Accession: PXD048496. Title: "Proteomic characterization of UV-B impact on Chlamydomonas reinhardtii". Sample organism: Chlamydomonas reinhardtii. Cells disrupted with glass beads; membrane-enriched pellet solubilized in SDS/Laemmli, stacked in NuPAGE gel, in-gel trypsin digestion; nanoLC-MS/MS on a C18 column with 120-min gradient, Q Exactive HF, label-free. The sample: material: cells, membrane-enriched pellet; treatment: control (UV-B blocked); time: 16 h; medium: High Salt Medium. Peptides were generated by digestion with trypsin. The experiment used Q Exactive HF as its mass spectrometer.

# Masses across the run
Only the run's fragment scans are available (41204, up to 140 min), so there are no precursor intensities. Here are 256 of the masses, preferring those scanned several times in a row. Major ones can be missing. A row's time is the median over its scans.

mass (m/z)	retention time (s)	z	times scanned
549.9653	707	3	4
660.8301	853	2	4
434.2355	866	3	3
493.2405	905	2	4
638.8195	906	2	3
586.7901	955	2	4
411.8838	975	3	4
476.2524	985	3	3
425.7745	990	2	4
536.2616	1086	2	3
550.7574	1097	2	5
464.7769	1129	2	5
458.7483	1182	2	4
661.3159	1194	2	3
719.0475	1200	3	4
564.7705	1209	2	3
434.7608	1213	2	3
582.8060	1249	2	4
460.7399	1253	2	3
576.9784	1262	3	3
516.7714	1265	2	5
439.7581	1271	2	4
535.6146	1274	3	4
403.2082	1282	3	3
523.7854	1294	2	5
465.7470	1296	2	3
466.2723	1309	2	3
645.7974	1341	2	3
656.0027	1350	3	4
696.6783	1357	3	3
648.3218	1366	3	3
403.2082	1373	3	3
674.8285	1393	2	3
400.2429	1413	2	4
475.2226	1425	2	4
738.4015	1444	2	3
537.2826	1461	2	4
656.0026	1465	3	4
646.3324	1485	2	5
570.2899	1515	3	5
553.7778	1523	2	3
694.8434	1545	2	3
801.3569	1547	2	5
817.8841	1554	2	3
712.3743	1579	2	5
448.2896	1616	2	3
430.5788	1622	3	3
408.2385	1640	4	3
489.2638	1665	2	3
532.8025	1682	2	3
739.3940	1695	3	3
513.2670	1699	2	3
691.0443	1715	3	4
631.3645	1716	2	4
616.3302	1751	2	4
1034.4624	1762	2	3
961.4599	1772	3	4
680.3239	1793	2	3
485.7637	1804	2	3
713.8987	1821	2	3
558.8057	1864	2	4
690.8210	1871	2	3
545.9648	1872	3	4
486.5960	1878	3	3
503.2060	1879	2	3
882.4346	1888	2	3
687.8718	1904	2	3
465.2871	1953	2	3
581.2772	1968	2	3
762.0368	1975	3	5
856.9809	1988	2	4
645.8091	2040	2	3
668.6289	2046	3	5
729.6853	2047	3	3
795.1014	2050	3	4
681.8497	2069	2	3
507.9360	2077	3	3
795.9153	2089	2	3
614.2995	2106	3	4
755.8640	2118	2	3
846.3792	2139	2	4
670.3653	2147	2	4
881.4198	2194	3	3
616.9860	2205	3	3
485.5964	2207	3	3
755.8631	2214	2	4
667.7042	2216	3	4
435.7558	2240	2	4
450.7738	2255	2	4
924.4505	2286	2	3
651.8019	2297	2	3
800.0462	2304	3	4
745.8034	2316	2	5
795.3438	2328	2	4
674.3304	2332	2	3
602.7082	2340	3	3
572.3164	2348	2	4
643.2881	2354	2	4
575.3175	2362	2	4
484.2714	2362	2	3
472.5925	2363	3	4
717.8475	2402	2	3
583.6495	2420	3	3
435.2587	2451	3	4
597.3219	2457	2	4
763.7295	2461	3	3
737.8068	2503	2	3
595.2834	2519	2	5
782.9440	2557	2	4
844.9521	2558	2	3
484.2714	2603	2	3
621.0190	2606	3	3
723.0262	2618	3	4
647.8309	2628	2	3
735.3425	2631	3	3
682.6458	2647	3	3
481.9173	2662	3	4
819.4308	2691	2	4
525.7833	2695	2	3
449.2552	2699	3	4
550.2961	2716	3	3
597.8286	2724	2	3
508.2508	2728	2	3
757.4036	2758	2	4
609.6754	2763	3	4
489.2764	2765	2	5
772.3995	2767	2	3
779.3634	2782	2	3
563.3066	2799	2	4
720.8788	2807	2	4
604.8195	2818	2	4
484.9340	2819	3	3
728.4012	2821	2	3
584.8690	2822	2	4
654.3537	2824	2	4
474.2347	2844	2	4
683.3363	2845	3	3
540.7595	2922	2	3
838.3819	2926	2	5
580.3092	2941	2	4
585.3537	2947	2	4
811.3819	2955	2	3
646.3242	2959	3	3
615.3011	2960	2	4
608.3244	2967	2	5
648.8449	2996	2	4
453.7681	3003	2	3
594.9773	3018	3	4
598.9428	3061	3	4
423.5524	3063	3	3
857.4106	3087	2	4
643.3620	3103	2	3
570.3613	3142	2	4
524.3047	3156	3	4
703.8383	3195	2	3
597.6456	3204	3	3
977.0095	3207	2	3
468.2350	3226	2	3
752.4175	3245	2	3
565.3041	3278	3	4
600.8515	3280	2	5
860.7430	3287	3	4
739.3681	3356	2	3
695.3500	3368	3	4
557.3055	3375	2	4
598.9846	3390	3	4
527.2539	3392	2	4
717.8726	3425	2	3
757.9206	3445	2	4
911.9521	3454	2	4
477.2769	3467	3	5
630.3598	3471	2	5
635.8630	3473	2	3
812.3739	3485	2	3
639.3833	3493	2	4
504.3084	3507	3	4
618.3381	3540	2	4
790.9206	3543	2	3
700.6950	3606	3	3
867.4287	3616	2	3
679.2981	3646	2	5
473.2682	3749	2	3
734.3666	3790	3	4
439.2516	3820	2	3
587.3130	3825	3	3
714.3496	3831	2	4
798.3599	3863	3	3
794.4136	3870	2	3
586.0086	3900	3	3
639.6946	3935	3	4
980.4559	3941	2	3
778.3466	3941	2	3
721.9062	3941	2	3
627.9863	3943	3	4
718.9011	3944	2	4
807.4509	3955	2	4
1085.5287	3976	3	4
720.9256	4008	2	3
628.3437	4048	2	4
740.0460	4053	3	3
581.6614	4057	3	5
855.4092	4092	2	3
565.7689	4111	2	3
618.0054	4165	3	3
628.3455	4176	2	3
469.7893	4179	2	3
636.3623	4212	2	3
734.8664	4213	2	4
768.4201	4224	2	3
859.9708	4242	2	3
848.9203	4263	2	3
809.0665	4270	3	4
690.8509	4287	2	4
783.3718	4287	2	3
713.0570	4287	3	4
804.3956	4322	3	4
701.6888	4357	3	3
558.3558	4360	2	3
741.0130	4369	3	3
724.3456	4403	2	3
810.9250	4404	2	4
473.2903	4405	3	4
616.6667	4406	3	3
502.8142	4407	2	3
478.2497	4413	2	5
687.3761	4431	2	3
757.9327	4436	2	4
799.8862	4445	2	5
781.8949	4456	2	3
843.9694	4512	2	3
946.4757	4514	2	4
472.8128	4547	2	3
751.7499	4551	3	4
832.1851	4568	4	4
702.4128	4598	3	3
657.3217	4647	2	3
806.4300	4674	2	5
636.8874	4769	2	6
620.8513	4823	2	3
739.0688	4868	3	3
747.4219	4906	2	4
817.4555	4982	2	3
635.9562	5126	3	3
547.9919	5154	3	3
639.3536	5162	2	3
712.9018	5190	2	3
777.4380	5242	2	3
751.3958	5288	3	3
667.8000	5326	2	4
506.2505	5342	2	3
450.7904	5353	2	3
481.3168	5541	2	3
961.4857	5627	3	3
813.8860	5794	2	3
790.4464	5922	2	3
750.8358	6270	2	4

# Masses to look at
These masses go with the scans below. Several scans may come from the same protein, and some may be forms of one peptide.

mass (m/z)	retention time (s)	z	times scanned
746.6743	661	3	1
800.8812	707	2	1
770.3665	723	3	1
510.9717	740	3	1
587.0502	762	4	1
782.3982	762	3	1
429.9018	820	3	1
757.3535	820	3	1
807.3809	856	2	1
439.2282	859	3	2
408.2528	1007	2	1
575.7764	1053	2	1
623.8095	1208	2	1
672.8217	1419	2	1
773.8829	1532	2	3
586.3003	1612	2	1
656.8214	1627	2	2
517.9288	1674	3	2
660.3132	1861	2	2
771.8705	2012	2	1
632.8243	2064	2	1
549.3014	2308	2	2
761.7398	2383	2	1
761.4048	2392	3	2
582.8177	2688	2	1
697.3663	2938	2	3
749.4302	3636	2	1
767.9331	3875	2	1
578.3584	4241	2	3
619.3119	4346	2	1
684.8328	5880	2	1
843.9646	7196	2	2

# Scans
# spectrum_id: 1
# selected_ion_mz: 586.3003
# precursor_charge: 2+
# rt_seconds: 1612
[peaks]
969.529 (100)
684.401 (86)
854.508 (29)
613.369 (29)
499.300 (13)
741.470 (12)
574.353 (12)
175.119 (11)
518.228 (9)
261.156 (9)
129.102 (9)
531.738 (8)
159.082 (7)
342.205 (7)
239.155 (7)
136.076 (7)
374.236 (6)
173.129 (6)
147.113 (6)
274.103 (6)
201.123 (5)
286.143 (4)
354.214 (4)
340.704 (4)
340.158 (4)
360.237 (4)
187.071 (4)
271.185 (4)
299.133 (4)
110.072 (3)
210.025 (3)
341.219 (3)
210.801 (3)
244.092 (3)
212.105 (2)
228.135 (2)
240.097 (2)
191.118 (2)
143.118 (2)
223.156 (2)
Best hit: [Gln->pyro-Glu]-QAGETQSLLGGK (probable)
Fragment assignments:
y1-H2O+: 129.10
y1+: 147.11
a3+: 212.11
LGG internal: 228.14
b3+: 240.10
y3+: 261.16
LLGG internal: 341.22
y4+: 374.24
y6+: 574.35
y7-H2O+: 684.40

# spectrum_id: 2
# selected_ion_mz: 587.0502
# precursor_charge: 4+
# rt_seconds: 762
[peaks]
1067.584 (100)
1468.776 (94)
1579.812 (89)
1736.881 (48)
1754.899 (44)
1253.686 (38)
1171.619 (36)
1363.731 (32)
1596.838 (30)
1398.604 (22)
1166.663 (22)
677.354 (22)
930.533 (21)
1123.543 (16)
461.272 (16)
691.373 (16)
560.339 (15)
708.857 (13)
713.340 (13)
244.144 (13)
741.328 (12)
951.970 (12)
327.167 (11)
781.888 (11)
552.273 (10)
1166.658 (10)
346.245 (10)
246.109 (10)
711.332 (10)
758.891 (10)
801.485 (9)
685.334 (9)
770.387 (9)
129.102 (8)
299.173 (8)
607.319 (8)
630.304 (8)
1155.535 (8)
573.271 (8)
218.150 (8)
Best hit: SGTVVM[Oxidation]GTQSQSVHEQLVDKAK (secure)
Fragment assignments:
y1-H2O+: 129.10
y2+: 218.15
b3+: 246.11
b4-H2O+: 327.17
y3+: 346.25
y4+: 461.27
y5+: 560.34
b6-H2O+: 573.27
y12++: 691.37
y7+: 801.49
y8+: 930.53
y9+: 1067.58
y10+: 1166.66
y11+: 1253.69
y12-H2O+: 1363.73
y13+: 1468.78
y14-NH3+: 1579.81
y14+: 1596.84
y16-H2O+: 1736.88
y16+: 1754.90

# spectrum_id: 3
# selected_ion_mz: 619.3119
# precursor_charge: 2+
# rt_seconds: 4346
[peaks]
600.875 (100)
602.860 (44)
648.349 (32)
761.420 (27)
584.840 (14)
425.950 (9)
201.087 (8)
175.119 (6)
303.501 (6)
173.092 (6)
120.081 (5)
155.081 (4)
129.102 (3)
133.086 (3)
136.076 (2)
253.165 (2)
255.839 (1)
Best hit: AEEFLSSWLR (probable)
Fragment assignments:
imm F: 120.08
a2+: 173.09
y1+: 175.12
b2+: 201.09
y5+: 648.35
y6+: 761.42

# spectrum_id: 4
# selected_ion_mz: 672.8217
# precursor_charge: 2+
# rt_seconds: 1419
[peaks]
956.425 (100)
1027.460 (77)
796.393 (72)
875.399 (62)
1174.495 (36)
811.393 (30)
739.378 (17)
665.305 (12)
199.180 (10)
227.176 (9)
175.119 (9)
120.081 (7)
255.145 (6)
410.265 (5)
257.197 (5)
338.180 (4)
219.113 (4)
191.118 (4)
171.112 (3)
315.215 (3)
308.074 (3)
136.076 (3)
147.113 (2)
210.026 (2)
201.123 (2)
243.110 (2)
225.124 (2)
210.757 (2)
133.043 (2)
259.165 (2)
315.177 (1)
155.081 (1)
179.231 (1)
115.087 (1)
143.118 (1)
Best hit: VAFAC[Carbamidomethyl]GGSGSLYR (secure)
Fragment assignments:
imm F: 120.08
imm C(cam): 133.04
imm Y: 136.08
a2+: 143.12
b2+: 171.11
y1+: 175.12
AF-CO internal: 191.12
SL internal: 201.12
AF internal: 219.11
y2+: 338.18
y7+: 739.38
y8+: 796.39
y9+: 956.43
y10+: 1027.46

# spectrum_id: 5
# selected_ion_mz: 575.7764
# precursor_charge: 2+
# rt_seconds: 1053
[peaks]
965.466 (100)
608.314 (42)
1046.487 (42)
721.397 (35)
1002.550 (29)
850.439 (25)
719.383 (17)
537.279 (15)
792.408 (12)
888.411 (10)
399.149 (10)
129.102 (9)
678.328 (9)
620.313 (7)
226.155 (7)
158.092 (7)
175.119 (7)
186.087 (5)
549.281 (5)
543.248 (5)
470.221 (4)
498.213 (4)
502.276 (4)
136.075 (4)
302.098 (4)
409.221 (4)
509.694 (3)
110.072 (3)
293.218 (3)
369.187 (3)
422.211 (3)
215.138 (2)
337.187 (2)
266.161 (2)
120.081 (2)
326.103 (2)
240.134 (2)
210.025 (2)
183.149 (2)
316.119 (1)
Best hit: NADELAQYAR (secure)
Fragment assignments:
imm Y: 136.08
a2+: 158.09
y1+: 175.12
b2+: 186.09
y3+: 409.22
y4+: 537.28
y5+: 608.31
y6+: 721.40
y7+: 850.44
y8+: 965.47

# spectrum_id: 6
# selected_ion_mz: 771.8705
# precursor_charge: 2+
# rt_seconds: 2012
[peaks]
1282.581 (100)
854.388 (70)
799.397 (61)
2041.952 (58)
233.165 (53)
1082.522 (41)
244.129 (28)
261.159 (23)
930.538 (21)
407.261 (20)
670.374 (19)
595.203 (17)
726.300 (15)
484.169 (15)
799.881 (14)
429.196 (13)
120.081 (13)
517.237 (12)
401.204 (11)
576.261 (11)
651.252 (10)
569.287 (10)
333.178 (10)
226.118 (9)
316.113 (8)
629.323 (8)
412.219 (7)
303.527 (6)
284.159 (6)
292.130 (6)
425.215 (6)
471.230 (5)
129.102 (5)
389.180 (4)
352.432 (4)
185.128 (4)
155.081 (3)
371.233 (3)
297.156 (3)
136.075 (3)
Best hit: FIAEDIKIEC[Trioxidation]EGK (probable)
Fragment assignments:
imm F: 120.08
y1-H2O+: 129.10
IA internal: 185.13
a2+: 233.17
b2+: 261.16
AED internal: 316.11
y3+: 333.18
IAED internal: 429.20
y4+: 484.17
b5+: 576.26
y5-H2O+: 595.20
y6+: 726.30
y7+: 854.39
b8+: 930.54
y9+: 1082.52
y11+: 1282.58

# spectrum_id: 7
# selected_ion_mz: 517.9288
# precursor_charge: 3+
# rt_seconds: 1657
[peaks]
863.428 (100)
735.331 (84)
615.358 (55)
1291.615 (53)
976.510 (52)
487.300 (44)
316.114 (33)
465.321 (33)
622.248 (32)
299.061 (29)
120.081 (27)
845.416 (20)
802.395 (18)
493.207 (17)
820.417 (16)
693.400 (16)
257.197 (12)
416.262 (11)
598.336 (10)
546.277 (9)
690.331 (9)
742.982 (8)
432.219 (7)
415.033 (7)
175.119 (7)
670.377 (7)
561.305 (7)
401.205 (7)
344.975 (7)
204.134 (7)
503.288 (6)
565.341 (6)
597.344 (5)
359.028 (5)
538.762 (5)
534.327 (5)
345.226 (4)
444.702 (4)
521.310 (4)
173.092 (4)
Against scan 6, the neutral mass is about 9.04 Da heavier. Moved by the same mass: that scan's y4+ to 493.21, y6+ to 735.33, y7+ to 863.43, y11+ to 1291.62.
Best hit: FIAEDIKIEC[Carbamidomethyl]EGK (secure)
Fragment assignments:
imm F: 120.08
y2+: 204.13
AED internal: 316.11
y7++: 432.22
y4+: 493.21
y9++: 546.28
y5+: 622.25
y6+: 735.33
y7-H2O+: 845.42
y7+: 863.43
y8+: 976.51
y11+: 1291.62
Looks chimeric with: GTTKPFSTLQAAVAR, charge 3, m/z 516.62; its peaks: y1+ 175.12, y3+ 345.23, y4+ 416.26, y5+ 487.30, y6+ 615.36, b8+ 820.42

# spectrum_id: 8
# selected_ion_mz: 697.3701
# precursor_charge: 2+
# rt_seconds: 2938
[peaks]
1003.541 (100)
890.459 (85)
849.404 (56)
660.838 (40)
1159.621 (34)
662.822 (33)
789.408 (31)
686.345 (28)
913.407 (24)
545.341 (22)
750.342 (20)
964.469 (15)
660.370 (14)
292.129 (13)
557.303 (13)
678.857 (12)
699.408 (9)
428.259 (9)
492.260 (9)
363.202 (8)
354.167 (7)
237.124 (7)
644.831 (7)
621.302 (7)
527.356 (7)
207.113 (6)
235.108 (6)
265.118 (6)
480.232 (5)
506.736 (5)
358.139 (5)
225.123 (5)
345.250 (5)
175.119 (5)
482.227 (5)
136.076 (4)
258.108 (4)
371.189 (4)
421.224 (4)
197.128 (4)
Best hit: AYGVLTEDGISLR (secure)
Fragment assignments:
imm Y: 136.08
y1+: 175.12
a2+: 207.11
b2+: 235.11
b3+: 292.13
y5+: 545.34
y6+: 660.37
y7+: 789.41
b8+: 849.40
y8+: 890.46
y9+: 1003.54
y11+: 1159.62

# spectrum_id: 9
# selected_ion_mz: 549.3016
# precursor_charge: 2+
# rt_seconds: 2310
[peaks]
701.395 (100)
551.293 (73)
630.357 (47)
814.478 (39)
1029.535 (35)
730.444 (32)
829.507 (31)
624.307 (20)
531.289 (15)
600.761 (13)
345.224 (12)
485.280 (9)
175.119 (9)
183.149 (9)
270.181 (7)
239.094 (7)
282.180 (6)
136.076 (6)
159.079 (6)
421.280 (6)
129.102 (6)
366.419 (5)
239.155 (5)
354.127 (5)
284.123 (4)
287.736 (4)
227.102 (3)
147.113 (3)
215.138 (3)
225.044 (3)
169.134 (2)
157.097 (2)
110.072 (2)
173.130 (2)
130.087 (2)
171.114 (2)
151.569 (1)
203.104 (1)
Best hit: ADPLAVADLGR (secure)
Fragment assignments:
a2+: 159.08
AV internal: 171.11
y1+: 175.12
PLA internal: 282.18
b3+: 284.12
y3+: 345.22
y5+: 531.29
y6+: 630.36
y7+: 701.40
y8+: 814.48

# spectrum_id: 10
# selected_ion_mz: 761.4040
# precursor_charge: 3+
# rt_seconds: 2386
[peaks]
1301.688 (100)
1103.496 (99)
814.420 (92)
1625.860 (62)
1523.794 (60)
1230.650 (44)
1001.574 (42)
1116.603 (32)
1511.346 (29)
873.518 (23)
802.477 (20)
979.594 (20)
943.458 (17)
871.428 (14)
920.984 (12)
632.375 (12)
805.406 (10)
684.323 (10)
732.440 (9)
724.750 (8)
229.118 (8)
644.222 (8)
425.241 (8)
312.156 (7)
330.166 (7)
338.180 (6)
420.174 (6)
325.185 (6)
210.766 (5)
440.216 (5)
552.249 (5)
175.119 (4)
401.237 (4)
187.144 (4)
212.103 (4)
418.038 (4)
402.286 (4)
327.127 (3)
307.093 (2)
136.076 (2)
Best hit: VETIVDPNLANDQAAVTEKVR (secure)
Fragment assignments:
y1+: 175.12
PN internal: 212.10
b2+: 229.12
b3-H2O+: 312.16
PNL internal: 325.19
b3+: 330.17
y3+: 402.29
b4-H2O+: 425.24
DPNL internal: 440.22
y5+: 632.38
y7+: 802.48
y8+: 873.52
y9+: 1001.57
y10+: 1116.60
y11+: 1230.65
y12+: 1301.69
y15+: 1625.86

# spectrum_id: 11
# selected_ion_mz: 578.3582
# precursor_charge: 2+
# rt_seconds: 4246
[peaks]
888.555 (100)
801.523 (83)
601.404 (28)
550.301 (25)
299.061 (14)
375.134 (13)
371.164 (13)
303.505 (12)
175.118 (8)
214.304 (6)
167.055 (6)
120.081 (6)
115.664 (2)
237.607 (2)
Best hit: GLPSSLLLLSR (probable)
Fragment assignments:
y1+: 175.12
y5+: 601.40
y7+: 801.52
y8+: 888.56

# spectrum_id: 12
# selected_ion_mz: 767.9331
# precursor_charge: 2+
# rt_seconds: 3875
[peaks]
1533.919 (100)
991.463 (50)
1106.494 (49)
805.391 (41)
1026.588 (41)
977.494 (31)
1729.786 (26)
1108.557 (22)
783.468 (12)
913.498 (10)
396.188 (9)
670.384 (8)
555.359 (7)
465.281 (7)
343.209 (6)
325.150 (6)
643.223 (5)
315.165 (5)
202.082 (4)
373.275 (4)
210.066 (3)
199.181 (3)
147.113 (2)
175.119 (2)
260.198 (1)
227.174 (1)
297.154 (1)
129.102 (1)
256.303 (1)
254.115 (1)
Best hit: [Gln->pyro-Glu]-QAAAALDKLDLVPAR (secure)
Fragment assignments:
y1+: 175.12
b3+: 254.12
a4+: 297.15
b4+: 325.15
y3+: 343.21
b5+: 396.19
y5+: 555.36
y6+: 670.38
y7+: 783.47
y9+: 1026.59

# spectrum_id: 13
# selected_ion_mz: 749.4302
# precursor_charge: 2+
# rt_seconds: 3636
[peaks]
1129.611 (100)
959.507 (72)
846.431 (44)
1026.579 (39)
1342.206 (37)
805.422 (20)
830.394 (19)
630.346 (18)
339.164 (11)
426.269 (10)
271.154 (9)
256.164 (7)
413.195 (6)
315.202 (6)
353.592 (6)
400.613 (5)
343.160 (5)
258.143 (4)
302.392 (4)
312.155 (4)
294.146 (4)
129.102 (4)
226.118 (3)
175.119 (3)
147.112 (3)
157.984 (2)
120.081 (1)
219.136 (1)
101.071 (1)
Best hit: AALIAVITDTSAPVR (favoured)
Fragment assignments:
y1+: 175.12
b3+: 256.16
y6+: 630.35
y8+: 846.43
y9+: 959.51
y11+: 1129.61

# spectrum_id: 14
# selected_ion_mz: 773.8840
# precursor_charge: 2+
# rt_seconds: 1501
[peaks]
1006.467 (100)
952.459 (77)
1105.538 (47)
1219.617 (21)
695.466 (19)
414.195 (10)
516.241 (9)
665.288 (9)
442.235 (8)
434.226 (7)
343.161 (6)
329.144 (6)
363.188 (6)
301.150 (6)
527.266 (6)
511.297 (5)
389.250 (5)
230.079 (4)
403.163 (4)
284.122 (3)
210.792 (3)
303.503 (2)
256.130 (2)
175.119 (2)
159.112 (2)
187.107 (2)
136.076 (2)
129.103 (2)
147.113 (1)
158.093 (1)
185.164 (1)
Best hit: GGDVLVSEDAGLASEK (probable)
Fragment assignments:
y1-H2O+: 129.10
y1+: 147.11
VS-CO internal: 159.11
VS internal: 187.11
b3+: 230.08
a4+: 301.15
b4+: 329.14
y3+: 363.19
y4+: 434.23
b5+: 442.24
y10+: 1006.47
y11+: 1105.54

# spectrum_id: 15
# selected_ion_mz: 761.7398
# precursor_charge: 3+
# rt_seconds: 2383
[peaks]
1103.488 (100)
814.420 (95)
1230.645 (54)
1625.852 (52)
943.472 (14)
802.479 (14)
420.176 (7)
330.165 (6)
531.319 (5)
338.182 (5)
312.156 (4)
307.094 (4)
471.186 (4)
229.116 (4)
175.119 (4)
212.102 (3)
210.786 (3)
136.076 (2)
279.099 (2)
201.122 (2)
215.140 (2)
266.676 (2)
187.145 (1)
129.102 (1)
Best hit: VETIVDPNLANDQAAVTEKVR as its M+1 isotope (probable)
Fragment assignments:
y1+: 175.12
a2+: 201.12
b2+: 229.12
b3-H2O+: 312.16
b3+: 330.17
y4+: 531.32
y7+: 802.48
y11+: 1230.65
y15+: 1625.85

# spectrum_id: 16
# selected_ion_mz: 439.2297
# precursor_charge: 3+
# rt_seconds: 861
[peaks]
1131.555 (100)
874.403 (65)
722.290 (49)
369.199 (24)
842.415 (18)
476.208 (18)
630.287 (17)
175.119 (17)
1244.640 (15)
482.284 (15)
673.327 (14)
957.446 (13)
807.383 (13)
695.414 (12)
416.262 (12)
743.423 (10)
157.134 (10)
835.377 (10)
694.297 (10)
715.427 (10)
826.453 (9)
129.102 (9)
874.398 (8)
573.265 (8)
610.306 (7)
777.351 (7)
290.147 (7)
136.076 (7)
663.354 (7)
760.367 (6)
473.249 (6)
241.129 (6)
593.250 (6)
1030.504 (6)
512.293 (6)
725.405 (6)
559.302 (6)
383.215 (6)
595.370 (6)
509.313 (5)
Best hit: ALTRPFGPGEDR (secure)
Fragment assignments:
a2+: 157.13
y1+: 175.12
y2+: 290.15
y4+: 476.21
y5+: 573.27
y6+: 630.29
a7+: 715.43
b7-H2O+: 725.41
b7+: 743.42
y7+: 777.35
y8+: 874.40
y9+: 1030.50
y10+: 1131.56
y11+: 1244.64
Looks chimeric with: FREC[Carbamidomethyl]ELIHGR, charge 3, m/z 439.56; its peaks: y3+ 369.20, y4+ 482.28, b4+ 593.25, y5+ 595.37, b5+ 722.29, b6+ 835.38

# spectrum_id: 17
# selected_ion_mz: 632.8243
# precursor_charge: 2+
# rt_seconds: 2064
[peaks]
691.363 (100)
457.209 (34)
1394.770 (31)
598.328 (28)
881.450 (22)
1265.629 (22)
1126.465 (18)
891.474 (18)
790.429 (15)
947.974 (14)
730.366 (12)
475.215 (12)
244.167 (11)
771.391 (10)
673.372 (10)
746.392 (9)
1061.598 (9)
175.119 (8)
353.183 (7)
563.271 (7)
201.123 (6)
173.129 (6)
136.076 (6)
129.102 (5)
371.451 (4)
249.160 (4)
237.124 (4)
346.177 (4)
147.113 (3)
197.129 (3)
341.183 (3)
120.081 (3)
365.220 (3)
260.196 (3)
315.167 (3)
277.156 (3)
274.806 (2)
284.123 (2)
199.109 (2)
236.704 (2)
Best hit: [Gln->pyro-Glu]-QYVTVGSGTELK (probable)
Fragment assignments:
y1-H2O+: 129.10
imm Y: 136.08
y1+: 147.11
VT-CO internal: 173.13
VT internal: 201.12
y2+: 260.20
a3+: 346.18
b4-H2O+: 457.21
b4+: 475.22
y7+: 691.36
y8+: 790.43
y9+: 891.47

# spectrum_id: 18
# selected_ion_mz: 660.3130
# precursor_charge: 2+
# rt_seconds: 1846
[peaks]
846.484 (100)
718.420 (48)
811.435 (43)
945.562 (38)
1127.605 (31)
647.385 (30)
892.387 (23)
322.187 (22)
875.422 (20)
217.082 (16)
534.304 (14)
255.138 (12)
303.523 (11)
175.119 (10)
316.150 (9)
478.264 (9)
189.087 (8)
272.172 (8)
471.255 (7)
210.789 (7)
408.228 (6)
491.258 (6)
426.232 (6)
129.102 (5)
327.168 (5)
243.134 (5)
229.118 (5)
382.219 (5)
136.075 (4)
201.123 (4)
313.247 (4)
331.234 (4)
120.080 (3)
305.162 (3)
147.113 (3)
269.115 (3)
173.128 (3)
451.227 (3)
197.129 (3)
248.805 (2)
Best hit: SEVEYYAM[Oxidation]LAK (probable)
Fragment assignments:
y1-H2O+: 129.10
imm Y: 136.08
y1+: 147.11
a2+: 189.09
y2-NH3+: 201.12
b2+: 217.08
b3+: 316.15
y3+: 331.23
y4+: 478.26
y7-CH4SO+: 811.44
Looks chimeric with: VGTNVQALYVPR, charge 2, m/z 658.87; its peaks: y1+ 175.12, y2+ 272.17, b5+ 471.26, y4+ 534.30, y5+ 647.39, y6+ 718.42, y7+ 846.48

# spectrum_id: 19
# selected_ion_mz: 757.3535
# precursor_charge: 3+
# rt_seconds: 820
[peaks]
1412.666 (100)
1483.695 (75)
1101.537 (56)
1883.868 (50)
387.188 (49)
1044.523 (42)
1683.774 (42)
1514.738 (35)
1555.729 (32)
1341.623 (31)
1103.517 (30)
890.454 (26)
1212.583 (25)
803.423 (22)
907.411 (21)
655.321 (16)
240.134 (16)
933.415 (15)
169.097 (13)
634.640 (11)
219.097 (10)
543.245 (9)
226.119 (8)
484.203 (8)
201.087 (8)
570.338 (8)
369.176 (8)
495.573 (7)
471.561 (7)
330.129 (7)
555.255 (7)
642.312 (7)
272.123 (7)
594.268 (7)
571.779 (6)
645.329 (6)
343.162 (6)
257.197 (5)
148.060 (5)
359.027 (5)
Best hit: GKGSKPAAEDAEAEAAAEEAPAAE (probable)
Fragment assignments:
y1+: 148.06
b2-NH3+: 169.10
y2-H2O+: 201.09
y2+: 219.10
b3-NH3+: 226.12
PAA internal: 240.13
y3-H2O+: 272.12
EAE internal: 330.13
AEAA internal: 343.16
y4-H2O+: 369.18
y4+: 387.19
PAAED internal: 484.20
b20-H2O++: 933.42
b13+: 1212.58
b14+: 1341.62
b15+: 1412.67
b16+: 1483.70
b18+: 1683.77
b20+: 1883.87

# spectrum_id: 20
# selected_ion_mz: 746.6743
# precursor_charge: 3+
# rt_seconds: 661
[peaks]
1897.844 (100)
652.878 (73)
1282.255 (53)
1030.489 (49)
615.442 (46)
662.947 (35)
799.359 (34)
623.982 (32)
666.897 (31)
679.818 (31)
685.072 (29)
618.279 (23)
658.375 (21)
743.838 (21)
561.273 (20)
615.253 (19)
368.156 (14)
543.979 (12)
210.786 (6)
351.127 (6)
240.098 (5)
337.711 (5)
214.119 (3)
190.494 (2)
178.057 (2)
Best hit: [Gln->pyro-Glu]-QQQQQQQGEAAPC[Carbamidomethyl]DAAGQRR (probable)
Fragment assignments:
b2+: 240.10
b3-NH3+: 351.13
b3+: 368.16
y6+: 658.38
y13++: 679.82
y14++: 743.84
y15-NH3++: 799.36
y9+: 1030.49

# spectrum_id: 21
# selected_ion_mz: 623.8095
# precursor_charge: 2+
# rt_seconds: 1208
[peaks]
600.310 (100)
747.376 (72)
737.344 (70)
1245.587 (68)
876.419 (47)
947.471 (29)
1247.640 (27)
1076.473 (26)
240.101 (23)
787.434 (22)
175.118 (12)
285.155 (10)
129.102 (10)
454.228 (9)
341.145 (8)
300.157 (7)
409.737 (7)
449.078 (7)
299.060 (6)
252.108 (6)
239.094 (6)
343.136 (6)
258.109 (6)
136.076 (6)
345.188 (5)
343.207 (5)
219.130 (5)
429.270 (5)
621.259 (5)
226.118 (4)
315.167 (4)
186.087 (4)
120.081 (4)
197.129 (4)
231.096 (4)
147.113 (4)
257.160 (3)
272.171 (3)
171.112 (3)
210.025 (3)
Best hit: LGEAEFPAEAGR (secure)
Fragment assignments:
imm F: 120.08
b2+: 171.11
y1+: 175.12
GEA internal: 258.11
b3+: 300.16
y6+: 600.31
y7+: 747.38
y8+: 876.42

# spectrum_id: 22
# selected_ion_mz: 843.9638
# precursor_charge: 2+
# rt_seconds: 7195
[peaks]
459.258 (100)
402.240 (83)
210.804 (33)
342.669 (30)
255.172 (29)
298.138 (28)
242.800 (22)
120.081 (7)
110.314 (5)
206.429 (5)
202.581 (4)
Best hit: no peptide assigned

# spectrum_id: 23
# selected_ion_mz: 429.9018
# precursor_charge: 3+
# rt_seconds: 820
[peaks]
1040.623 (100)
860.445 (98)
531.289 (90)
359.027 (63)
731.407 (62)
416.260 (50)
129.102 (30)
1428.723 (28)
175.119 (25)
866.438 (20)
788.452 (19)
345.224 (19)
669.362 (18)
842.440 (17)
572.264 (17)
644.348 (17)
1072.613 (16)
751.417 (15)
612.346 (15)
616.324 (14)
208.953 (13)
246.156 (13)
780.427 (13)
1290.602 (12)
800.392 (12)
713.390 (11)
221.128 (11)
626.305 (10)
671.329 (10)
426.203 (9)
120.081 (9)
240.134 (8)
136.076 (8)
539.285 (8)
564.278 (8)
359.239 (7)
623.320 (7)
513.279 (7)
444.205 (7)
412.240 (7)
Best hit: LGEKESLDAVAR (secure)
Fragment assignments:
y1+: 175.12
y2+: 246.16
y3+: 345.22
y4+: 416.26
GEKE internal: 444.21
y5-H2O+: 513.28
y5+: 531.29
b5-H2O+: 539.29
b6-H2O+: 626.31
precursor++: 644.35
y7-H2O+: 713.39
y7+: 731.41
y8-H2O+: 842.44
y8+: 860.45

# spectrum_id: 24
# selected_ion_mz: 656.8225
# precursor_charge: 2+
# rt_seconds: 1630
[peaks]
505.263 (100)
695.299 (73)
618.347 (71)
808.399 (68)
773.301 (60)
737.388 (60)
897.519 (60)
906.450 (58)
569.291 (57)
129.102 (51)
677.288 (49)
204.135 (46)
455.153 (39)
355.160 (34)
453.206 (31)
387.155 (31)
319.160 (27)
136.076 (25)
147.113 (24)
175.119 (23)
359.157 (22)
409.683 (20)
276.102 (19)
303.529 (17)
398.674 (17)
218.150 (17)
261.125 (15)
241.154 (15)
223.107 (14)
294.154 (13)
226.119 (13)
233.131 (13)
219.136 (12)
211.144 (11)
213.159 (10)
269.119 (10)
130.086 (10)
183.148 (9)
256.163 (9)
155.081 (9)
Best hit: [Formyl]-IVDDSHISVDGK (probable)
Fragment assignments:
y1-H2O+: 129.10
y1-NH3+: 130.09
y1+: 147.11
y2+: 204.14
a2+: 213.16
b2+: 241.15
y3+: 319.16
SVDG internal: 359.16
b4-H2O+: 453.21
DDSH internal: 455.15
y5+: 505.26
y6+: 618.35
b6-H2O+: 677.29
b6+: 695.30
y7-H2O+: 737.39

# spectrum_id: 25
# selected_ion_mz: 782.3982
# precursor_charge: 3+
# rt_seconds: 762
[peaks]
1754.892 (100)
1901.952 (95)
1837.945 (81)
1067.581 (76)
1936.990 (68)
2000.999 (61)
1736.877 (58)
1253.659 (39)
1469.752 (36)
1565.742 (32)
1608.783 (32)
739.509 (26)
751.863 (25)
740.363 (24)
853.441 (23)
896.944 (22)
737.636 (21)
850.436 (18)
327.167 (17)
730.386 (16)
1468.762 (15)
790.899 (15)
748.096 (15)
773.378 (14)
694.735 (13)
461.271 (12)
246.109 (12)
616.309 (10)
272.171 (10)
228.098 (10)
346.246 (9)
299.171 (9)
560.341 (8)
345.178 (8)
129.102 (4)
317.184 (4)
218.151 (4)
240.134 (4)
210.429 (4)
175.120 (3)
The same neutral mass as scan 2, in a different charge state and at about the same time. Shared peaks include scan 2's b3+, y2+, y3+, y4+, y5+, y9+, y13+ and y16+.
Best hit: SGTVVM[Oxidation]GTQSQSVHEQLVDKAK (probable)
Fragment assignments:
y1-H2O+: 129.10
y2+: 218.15
b3-H2O+: 228.10
b3+: 246.11
a4+: 317.18
b4-H2O+: 327.17
b4+: 345.18
y3+: 346.25
y4+: 461.27
y5+: 560.34
y9+: 1067.58
y13+: 1468.76
y16-H2O+: 1736.88
y16+: 1754.89
y17-CH4SO+: 1837.95
y17+: 1901.95
y18+: 2001.00

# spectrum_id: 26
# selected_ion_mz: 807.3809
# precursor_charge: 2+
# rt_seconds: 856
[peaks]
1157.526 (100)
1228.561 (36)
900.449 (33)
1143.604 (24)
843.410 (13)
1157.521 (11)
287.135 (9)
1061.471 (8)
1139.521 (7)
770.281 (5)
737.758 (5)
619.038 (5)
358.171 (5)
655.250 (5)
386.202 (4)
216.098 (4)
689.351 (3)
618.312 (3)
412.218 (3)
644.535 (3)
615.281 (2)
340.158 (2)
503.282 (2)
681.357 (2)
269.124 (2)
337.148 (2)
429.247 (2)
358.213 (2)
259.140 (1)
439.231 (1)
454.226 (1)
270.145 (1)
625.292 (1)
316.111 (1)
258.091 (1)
Best hit: SGAAVAPC[Carbamidomethyl]GPGADDQLK (secure)
Fragment assignments:
b3+: 216.10
PC[Carbamidomethyl] internal: 258.09
a4+: 259.14
b4-H2O+: 269.12
b4+: 287.14
b5+: 386.20
b6-H2O+: 439.23
y4+: 503.28
y5+: 618.31
y6+: 689.35
y8+: 843.41
y9+: 900.45
y11-H2O+: 1139.52
y11+: 1157.53
y12+: 1228.56

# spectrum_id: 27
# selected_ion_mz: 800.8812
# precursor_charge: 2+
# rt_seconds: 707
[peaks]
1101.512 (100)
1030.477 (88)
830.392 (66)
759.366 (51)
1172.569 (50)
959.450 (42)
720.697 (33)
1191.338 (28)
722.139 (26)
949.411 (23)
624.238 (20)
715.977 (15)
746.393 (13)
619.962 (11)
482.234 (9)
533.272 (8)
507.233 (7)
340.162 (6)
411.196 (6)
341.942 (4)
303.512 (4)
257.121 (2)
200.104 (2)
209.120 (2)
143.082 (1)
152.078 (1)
Best hit: AAAGGTAAAEAPEASEAR (probable)
Fragment assignments:
b2+: 143.08
AAG internal: 200.10
b6-H2O+: 411.20
b7-H2O+: 482.23
y10-NH3++: 507.23
y5+: 533.27
y7+: 759.37
y8+: 830.39
y9+: 959.45
y10+: 1030.48
y11+: 1101.51
y12+: 1172.57

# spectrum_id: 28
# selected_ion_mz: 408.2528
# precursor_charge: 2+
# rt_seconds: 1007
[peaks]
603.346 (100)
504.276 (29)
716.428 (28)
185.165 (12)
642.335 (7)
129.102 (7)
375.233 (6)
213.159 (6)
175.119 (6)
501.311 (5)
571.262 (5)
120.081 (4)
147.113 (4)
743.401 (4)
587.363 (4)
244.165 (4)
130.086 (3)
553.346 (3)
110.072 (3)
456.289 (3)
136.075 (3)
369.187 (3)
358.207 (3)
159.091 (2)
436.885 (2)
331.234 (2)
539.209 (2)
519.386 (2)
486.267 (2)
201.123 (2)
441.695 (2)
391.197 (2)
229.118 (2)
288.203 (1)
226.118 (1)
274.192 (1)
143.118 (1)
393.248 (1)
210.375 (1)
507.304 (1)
Best hit: VLVESIR (secure)
Fragment assignments:
y1+: 175.12
a2+: 185.17
SI internal: 201.12
b2+: 213.16
VE internal: 229.12
y2+: 288.20
y3-NH3+: 358.21
y3+: 375.23
y4-H2O+: 486.27
y4+: 504.28
y5+: 603.35
y6+: 716.43

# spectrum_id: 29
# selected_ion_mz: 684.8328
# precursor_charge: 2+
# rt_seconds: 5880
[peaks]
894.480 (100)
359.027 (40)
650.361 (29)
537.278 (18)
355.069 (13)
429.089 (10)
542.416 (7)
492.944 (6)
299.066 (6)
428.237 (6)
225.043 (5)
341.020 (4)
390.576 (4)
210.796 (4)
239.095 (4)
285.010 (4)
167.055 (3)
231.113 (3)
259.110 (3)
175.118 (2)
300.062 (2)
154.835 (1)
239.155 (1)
Best hit: [Gln->pyro-Glu]-QFTDPFLNTFR (secure)
Fragment assignments:
y1+: 175.12
a2+: 231.11
b2+: 259.11
y4+: 537.28
y5+: 650.36
y7+: 894.48

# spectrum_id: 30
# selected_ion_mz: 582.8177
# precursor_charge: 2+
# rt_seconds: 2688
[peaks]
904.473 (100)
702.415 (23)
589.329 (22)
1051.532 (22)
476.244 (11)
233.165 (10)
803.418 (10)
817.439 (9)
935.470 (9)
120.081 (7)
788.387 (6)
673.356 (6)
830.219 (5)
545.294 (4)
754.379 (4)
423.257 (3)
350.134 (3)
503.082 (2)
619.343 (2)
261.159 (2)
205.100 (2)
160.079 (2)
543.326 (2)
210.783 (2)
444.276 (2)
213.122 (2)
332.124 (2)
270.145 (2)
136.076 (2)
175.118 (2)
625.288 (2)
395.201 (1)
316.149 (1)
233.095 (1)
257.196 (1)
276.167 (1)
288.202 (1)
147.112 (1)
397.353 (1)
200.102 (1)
Best hit: LFSDIIAERT (secure)
Fragment assignments:
imm F: 120.08
a2+: 233.17
b2+: 261.16
y2+: 276.17
SDI internal: 316.15
FSD-H2O internal: 332.12
FSD internal: 350.13
y4+: 476.24
y5+: 589.33
y6+: 702.42
y7+: 817.44
y8+: 904.47
y9+: 1051.53

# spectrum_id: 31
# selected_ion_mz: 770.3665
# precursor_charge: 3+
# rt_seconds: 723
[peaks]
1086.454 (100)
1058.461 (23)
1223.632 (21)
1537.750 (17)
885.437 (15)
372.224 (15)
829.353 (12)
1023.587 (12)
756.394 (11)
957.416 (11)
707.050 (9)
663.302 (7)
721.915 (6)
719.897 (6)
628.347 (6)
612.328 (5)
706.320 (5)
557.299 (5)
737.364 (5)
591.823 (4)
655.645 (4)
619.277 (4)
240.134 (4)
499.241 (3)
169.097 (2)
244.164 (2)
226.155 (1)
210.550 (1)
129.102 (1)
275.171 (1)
Best hit: RGGGGASGGGDAGEPAAVEGAAGQPAGK (probable)
Fragment assignments:
y1-H2O+: 129.10
PA internal: 169.10
PAA internal: 240.13
y3+: 275.17
y4+: 372.22
y6+: 557.30
y14++: 612.33
y7+: 628.35
b17++: 663.30
y9+: 756.39
b11+: 829.35
y10+: 885.44
b13+: 957.42
a14+: 1058.46
b14+: 1086.45
y14+: 1223.63

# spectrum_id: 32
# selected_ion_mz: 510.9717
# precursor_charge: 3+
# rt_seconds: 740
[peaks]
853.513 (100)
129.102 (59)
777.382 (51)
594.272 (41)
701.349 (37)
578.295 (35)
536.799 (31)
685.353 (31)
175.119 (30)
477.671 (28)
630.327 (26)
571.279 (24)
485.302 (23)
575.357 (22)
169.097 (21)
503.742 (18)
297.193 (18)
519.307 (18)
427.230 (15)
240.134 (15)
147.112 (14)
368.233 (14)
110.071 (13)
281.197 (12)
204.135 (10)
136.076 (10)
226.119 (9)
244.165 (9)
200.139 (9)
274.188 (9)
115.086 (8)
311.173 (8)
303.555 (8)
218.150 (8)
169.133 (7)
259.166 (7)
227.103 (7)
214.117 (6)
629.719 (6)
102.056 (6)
Best hit: AAAPAPAKPVATPVAAK (probable)
Fragment assignments:
a2+: 115.09
y1-H2O+: 129.10
y1+: 147.11
y2-H2O+: 200.14
b3+: 214.12
y2+: 218.15
AAP internal: 240.13
PAK internal: 297.19
b4+: 311.17
y5+: 485.30
y12++: 575.36
y9+: 853.51

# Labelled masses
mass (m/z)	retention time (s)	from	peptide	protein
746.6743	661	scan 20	[Gln->pyro-Glu]-QQQQQQQGEAAPC[Carbamidomethyl]DAAGQRR	tRNA ligase phosphodiesterase domain-containing protein (A0A2K3DLH3)
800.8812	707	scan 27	AAAGGTAAAEAPEASEAR	BP28 C-terminal domain-containing protein (A0A2K3D6D3)
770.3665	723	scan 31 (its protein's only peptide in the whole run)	RGGGGASGGGDAGEPAAVEGAAGQPAGK	Uncharacterized protein (A0A2K3DDS6) (rests on one peptide)
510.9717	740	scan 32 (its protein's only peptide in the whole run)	AAAPAPAKPVATPVAAK	Nephrocystin 3-like N-terminal domain-containing protein (A0A2K3DC79) (rests on one peptide)
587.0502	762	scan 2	SGTVVM[Oxidation]GTQSQSVHEQLVDKAK	Eukaryotic translation initiation factor 3 subunit E (A8JGK5)
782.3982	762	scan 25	SGTVVM[Oxidation]GTQSQSVHEQLVDKAK	Eukaryotic translation initiation factor 3 subunit E (A8JGK5)
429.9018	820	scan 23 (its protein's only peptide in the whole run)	LGEKESLDAVAR	Rubisco LSMT substrate-binding domain-containing protein (A0A2K3CTJ0) (rests on one peptide)
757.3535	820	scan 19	GKGSKPAAEDAEAEAAAEEAPAAE	Chromatin target of PRMT1 protein C-terminal domain-containing protein (A8HTG7)
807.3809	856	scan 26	SGAAVAPC[Carbamidomethyl]GPGADDQLK	Flavodoxin-like domain-containing protein (A0A2K3D4W9)
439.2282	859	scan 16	ALTRPFGPGEDR	Flavodoxin-like domain-containing protein (A0A2K3D4W9)
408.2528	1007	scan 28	VLVESIR	Uncharacterized protein (A0A2K3DQ98)
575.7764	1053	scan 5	NADELAQYAR	fructose-bisphosphate aldolase (A8I9H5)
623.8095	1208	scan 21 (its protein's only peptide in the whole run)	LGEAEFPAEAGR	GST C-terminal domain-containing protein (A0A2K3CX98) (rests on one peptide)
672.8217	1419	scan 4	VAFAC[Carbamidomethyl]GGSGSLYR	Photosystem II stability/assembly factor (A0A2K3DNI1)
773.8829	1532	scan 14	GGDVLVSEDAGLASEK	Photosystem II stability/assembly factor (A0A2K3DNI1)
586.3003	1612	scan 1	[Gln->pyro-Glu]-QAGETQSLLGGK	NADP-dependent oxidoreductase domain-containing protein (A0A2K3CQY2)
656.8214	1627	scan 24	[Formyl]-IVDDSHISVDGK	GAPA
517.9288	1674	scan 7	FIAEDIKIEC[Carbamidomethyl]EGK	psaN
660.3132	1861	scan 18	SEVEYYAM[Oxidation]LAK	Ribosomal protein eL8/eL30/eS12/Gadd45 domain-containing protein (A8ICT1)
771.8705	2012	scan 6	FIAEDIKIEC[Trioxidation]EGK	psaN
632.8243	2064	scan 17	[Gln->pyro-Glu]-QYVTVGSGTELK	Uncharacterized protein (A8J525)
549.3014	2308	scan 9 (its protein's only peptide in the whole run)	ADPLAVADLGR	Bms1-type G domain-containing protein (A0A2K3CVJ5) (rests on one peptide)
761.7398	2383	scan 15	VETIVDPNLANDQAAVTEKVR as its M+1 isotope	Uncharacterized protein (A8IUU3)
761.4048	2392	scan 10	VETIVDPNLANDQAAVTEKVR	Uncharacterized protein (A8IUU3)
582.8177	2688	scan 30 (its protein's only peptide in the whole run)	LFSDIIAERT	Complex III subunit 9 (A8JC51) (rests on one peptide)
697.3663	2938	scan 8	AYGVLTEDGISLR	thioredoxin peroxidase
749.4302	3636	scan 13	AALIAVITDTSAPVR (uncertain)	Pyruvate kinase (A0A2K3DV78), if the peptide is right
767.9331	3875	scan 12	[Gln->pyro-Glu]-QAAAALDKLDLVPAR	Flavodoxin-like domain-containing protein (A0A2K3D4W9)
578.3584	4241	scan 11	GLPSSLLLLSR	Mitochondrial proton/calcium exchanger protein (A0A2K3CWS2)
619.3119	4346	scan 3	AEEFLSSWLR	NADP-dependent oxidoreductase domain-containing protein (A0A2K3CQY2)
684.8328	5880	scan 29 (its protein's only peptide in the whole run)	[Gln->pyro-Glu]-QFTDPFLNTFR	Fanciful K+ uptake-b family transporter (A0A2K3CUV3) (rests on one peptide)
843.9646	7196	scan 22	unknown	-

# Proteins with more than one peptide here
- Scans 1 and 3: 2 peptides of NADP-dependent oxidoreductase domain-containing protein (CHLRE_17g730700v5, A0A2K3CQY2). These scans cover residues 127-136 and 182-193 of its 392 residues.
- Scans 4 and 14: 2 peptides of Photosystem II stability/assembly factor (CHLRE_06g273700v5, A0A2K3DNI1). These scans cover residues 304-319 and 342-354 of its 403 residues.
- Scans 12, 16 and 26: 3 peptides of Flavodoxin-like domain-containing protein (CHLRE_12g531900v5, A0A2K3D4W9). These scans cover residues 219-235, 302-316 and 644-655 of its 722 residues.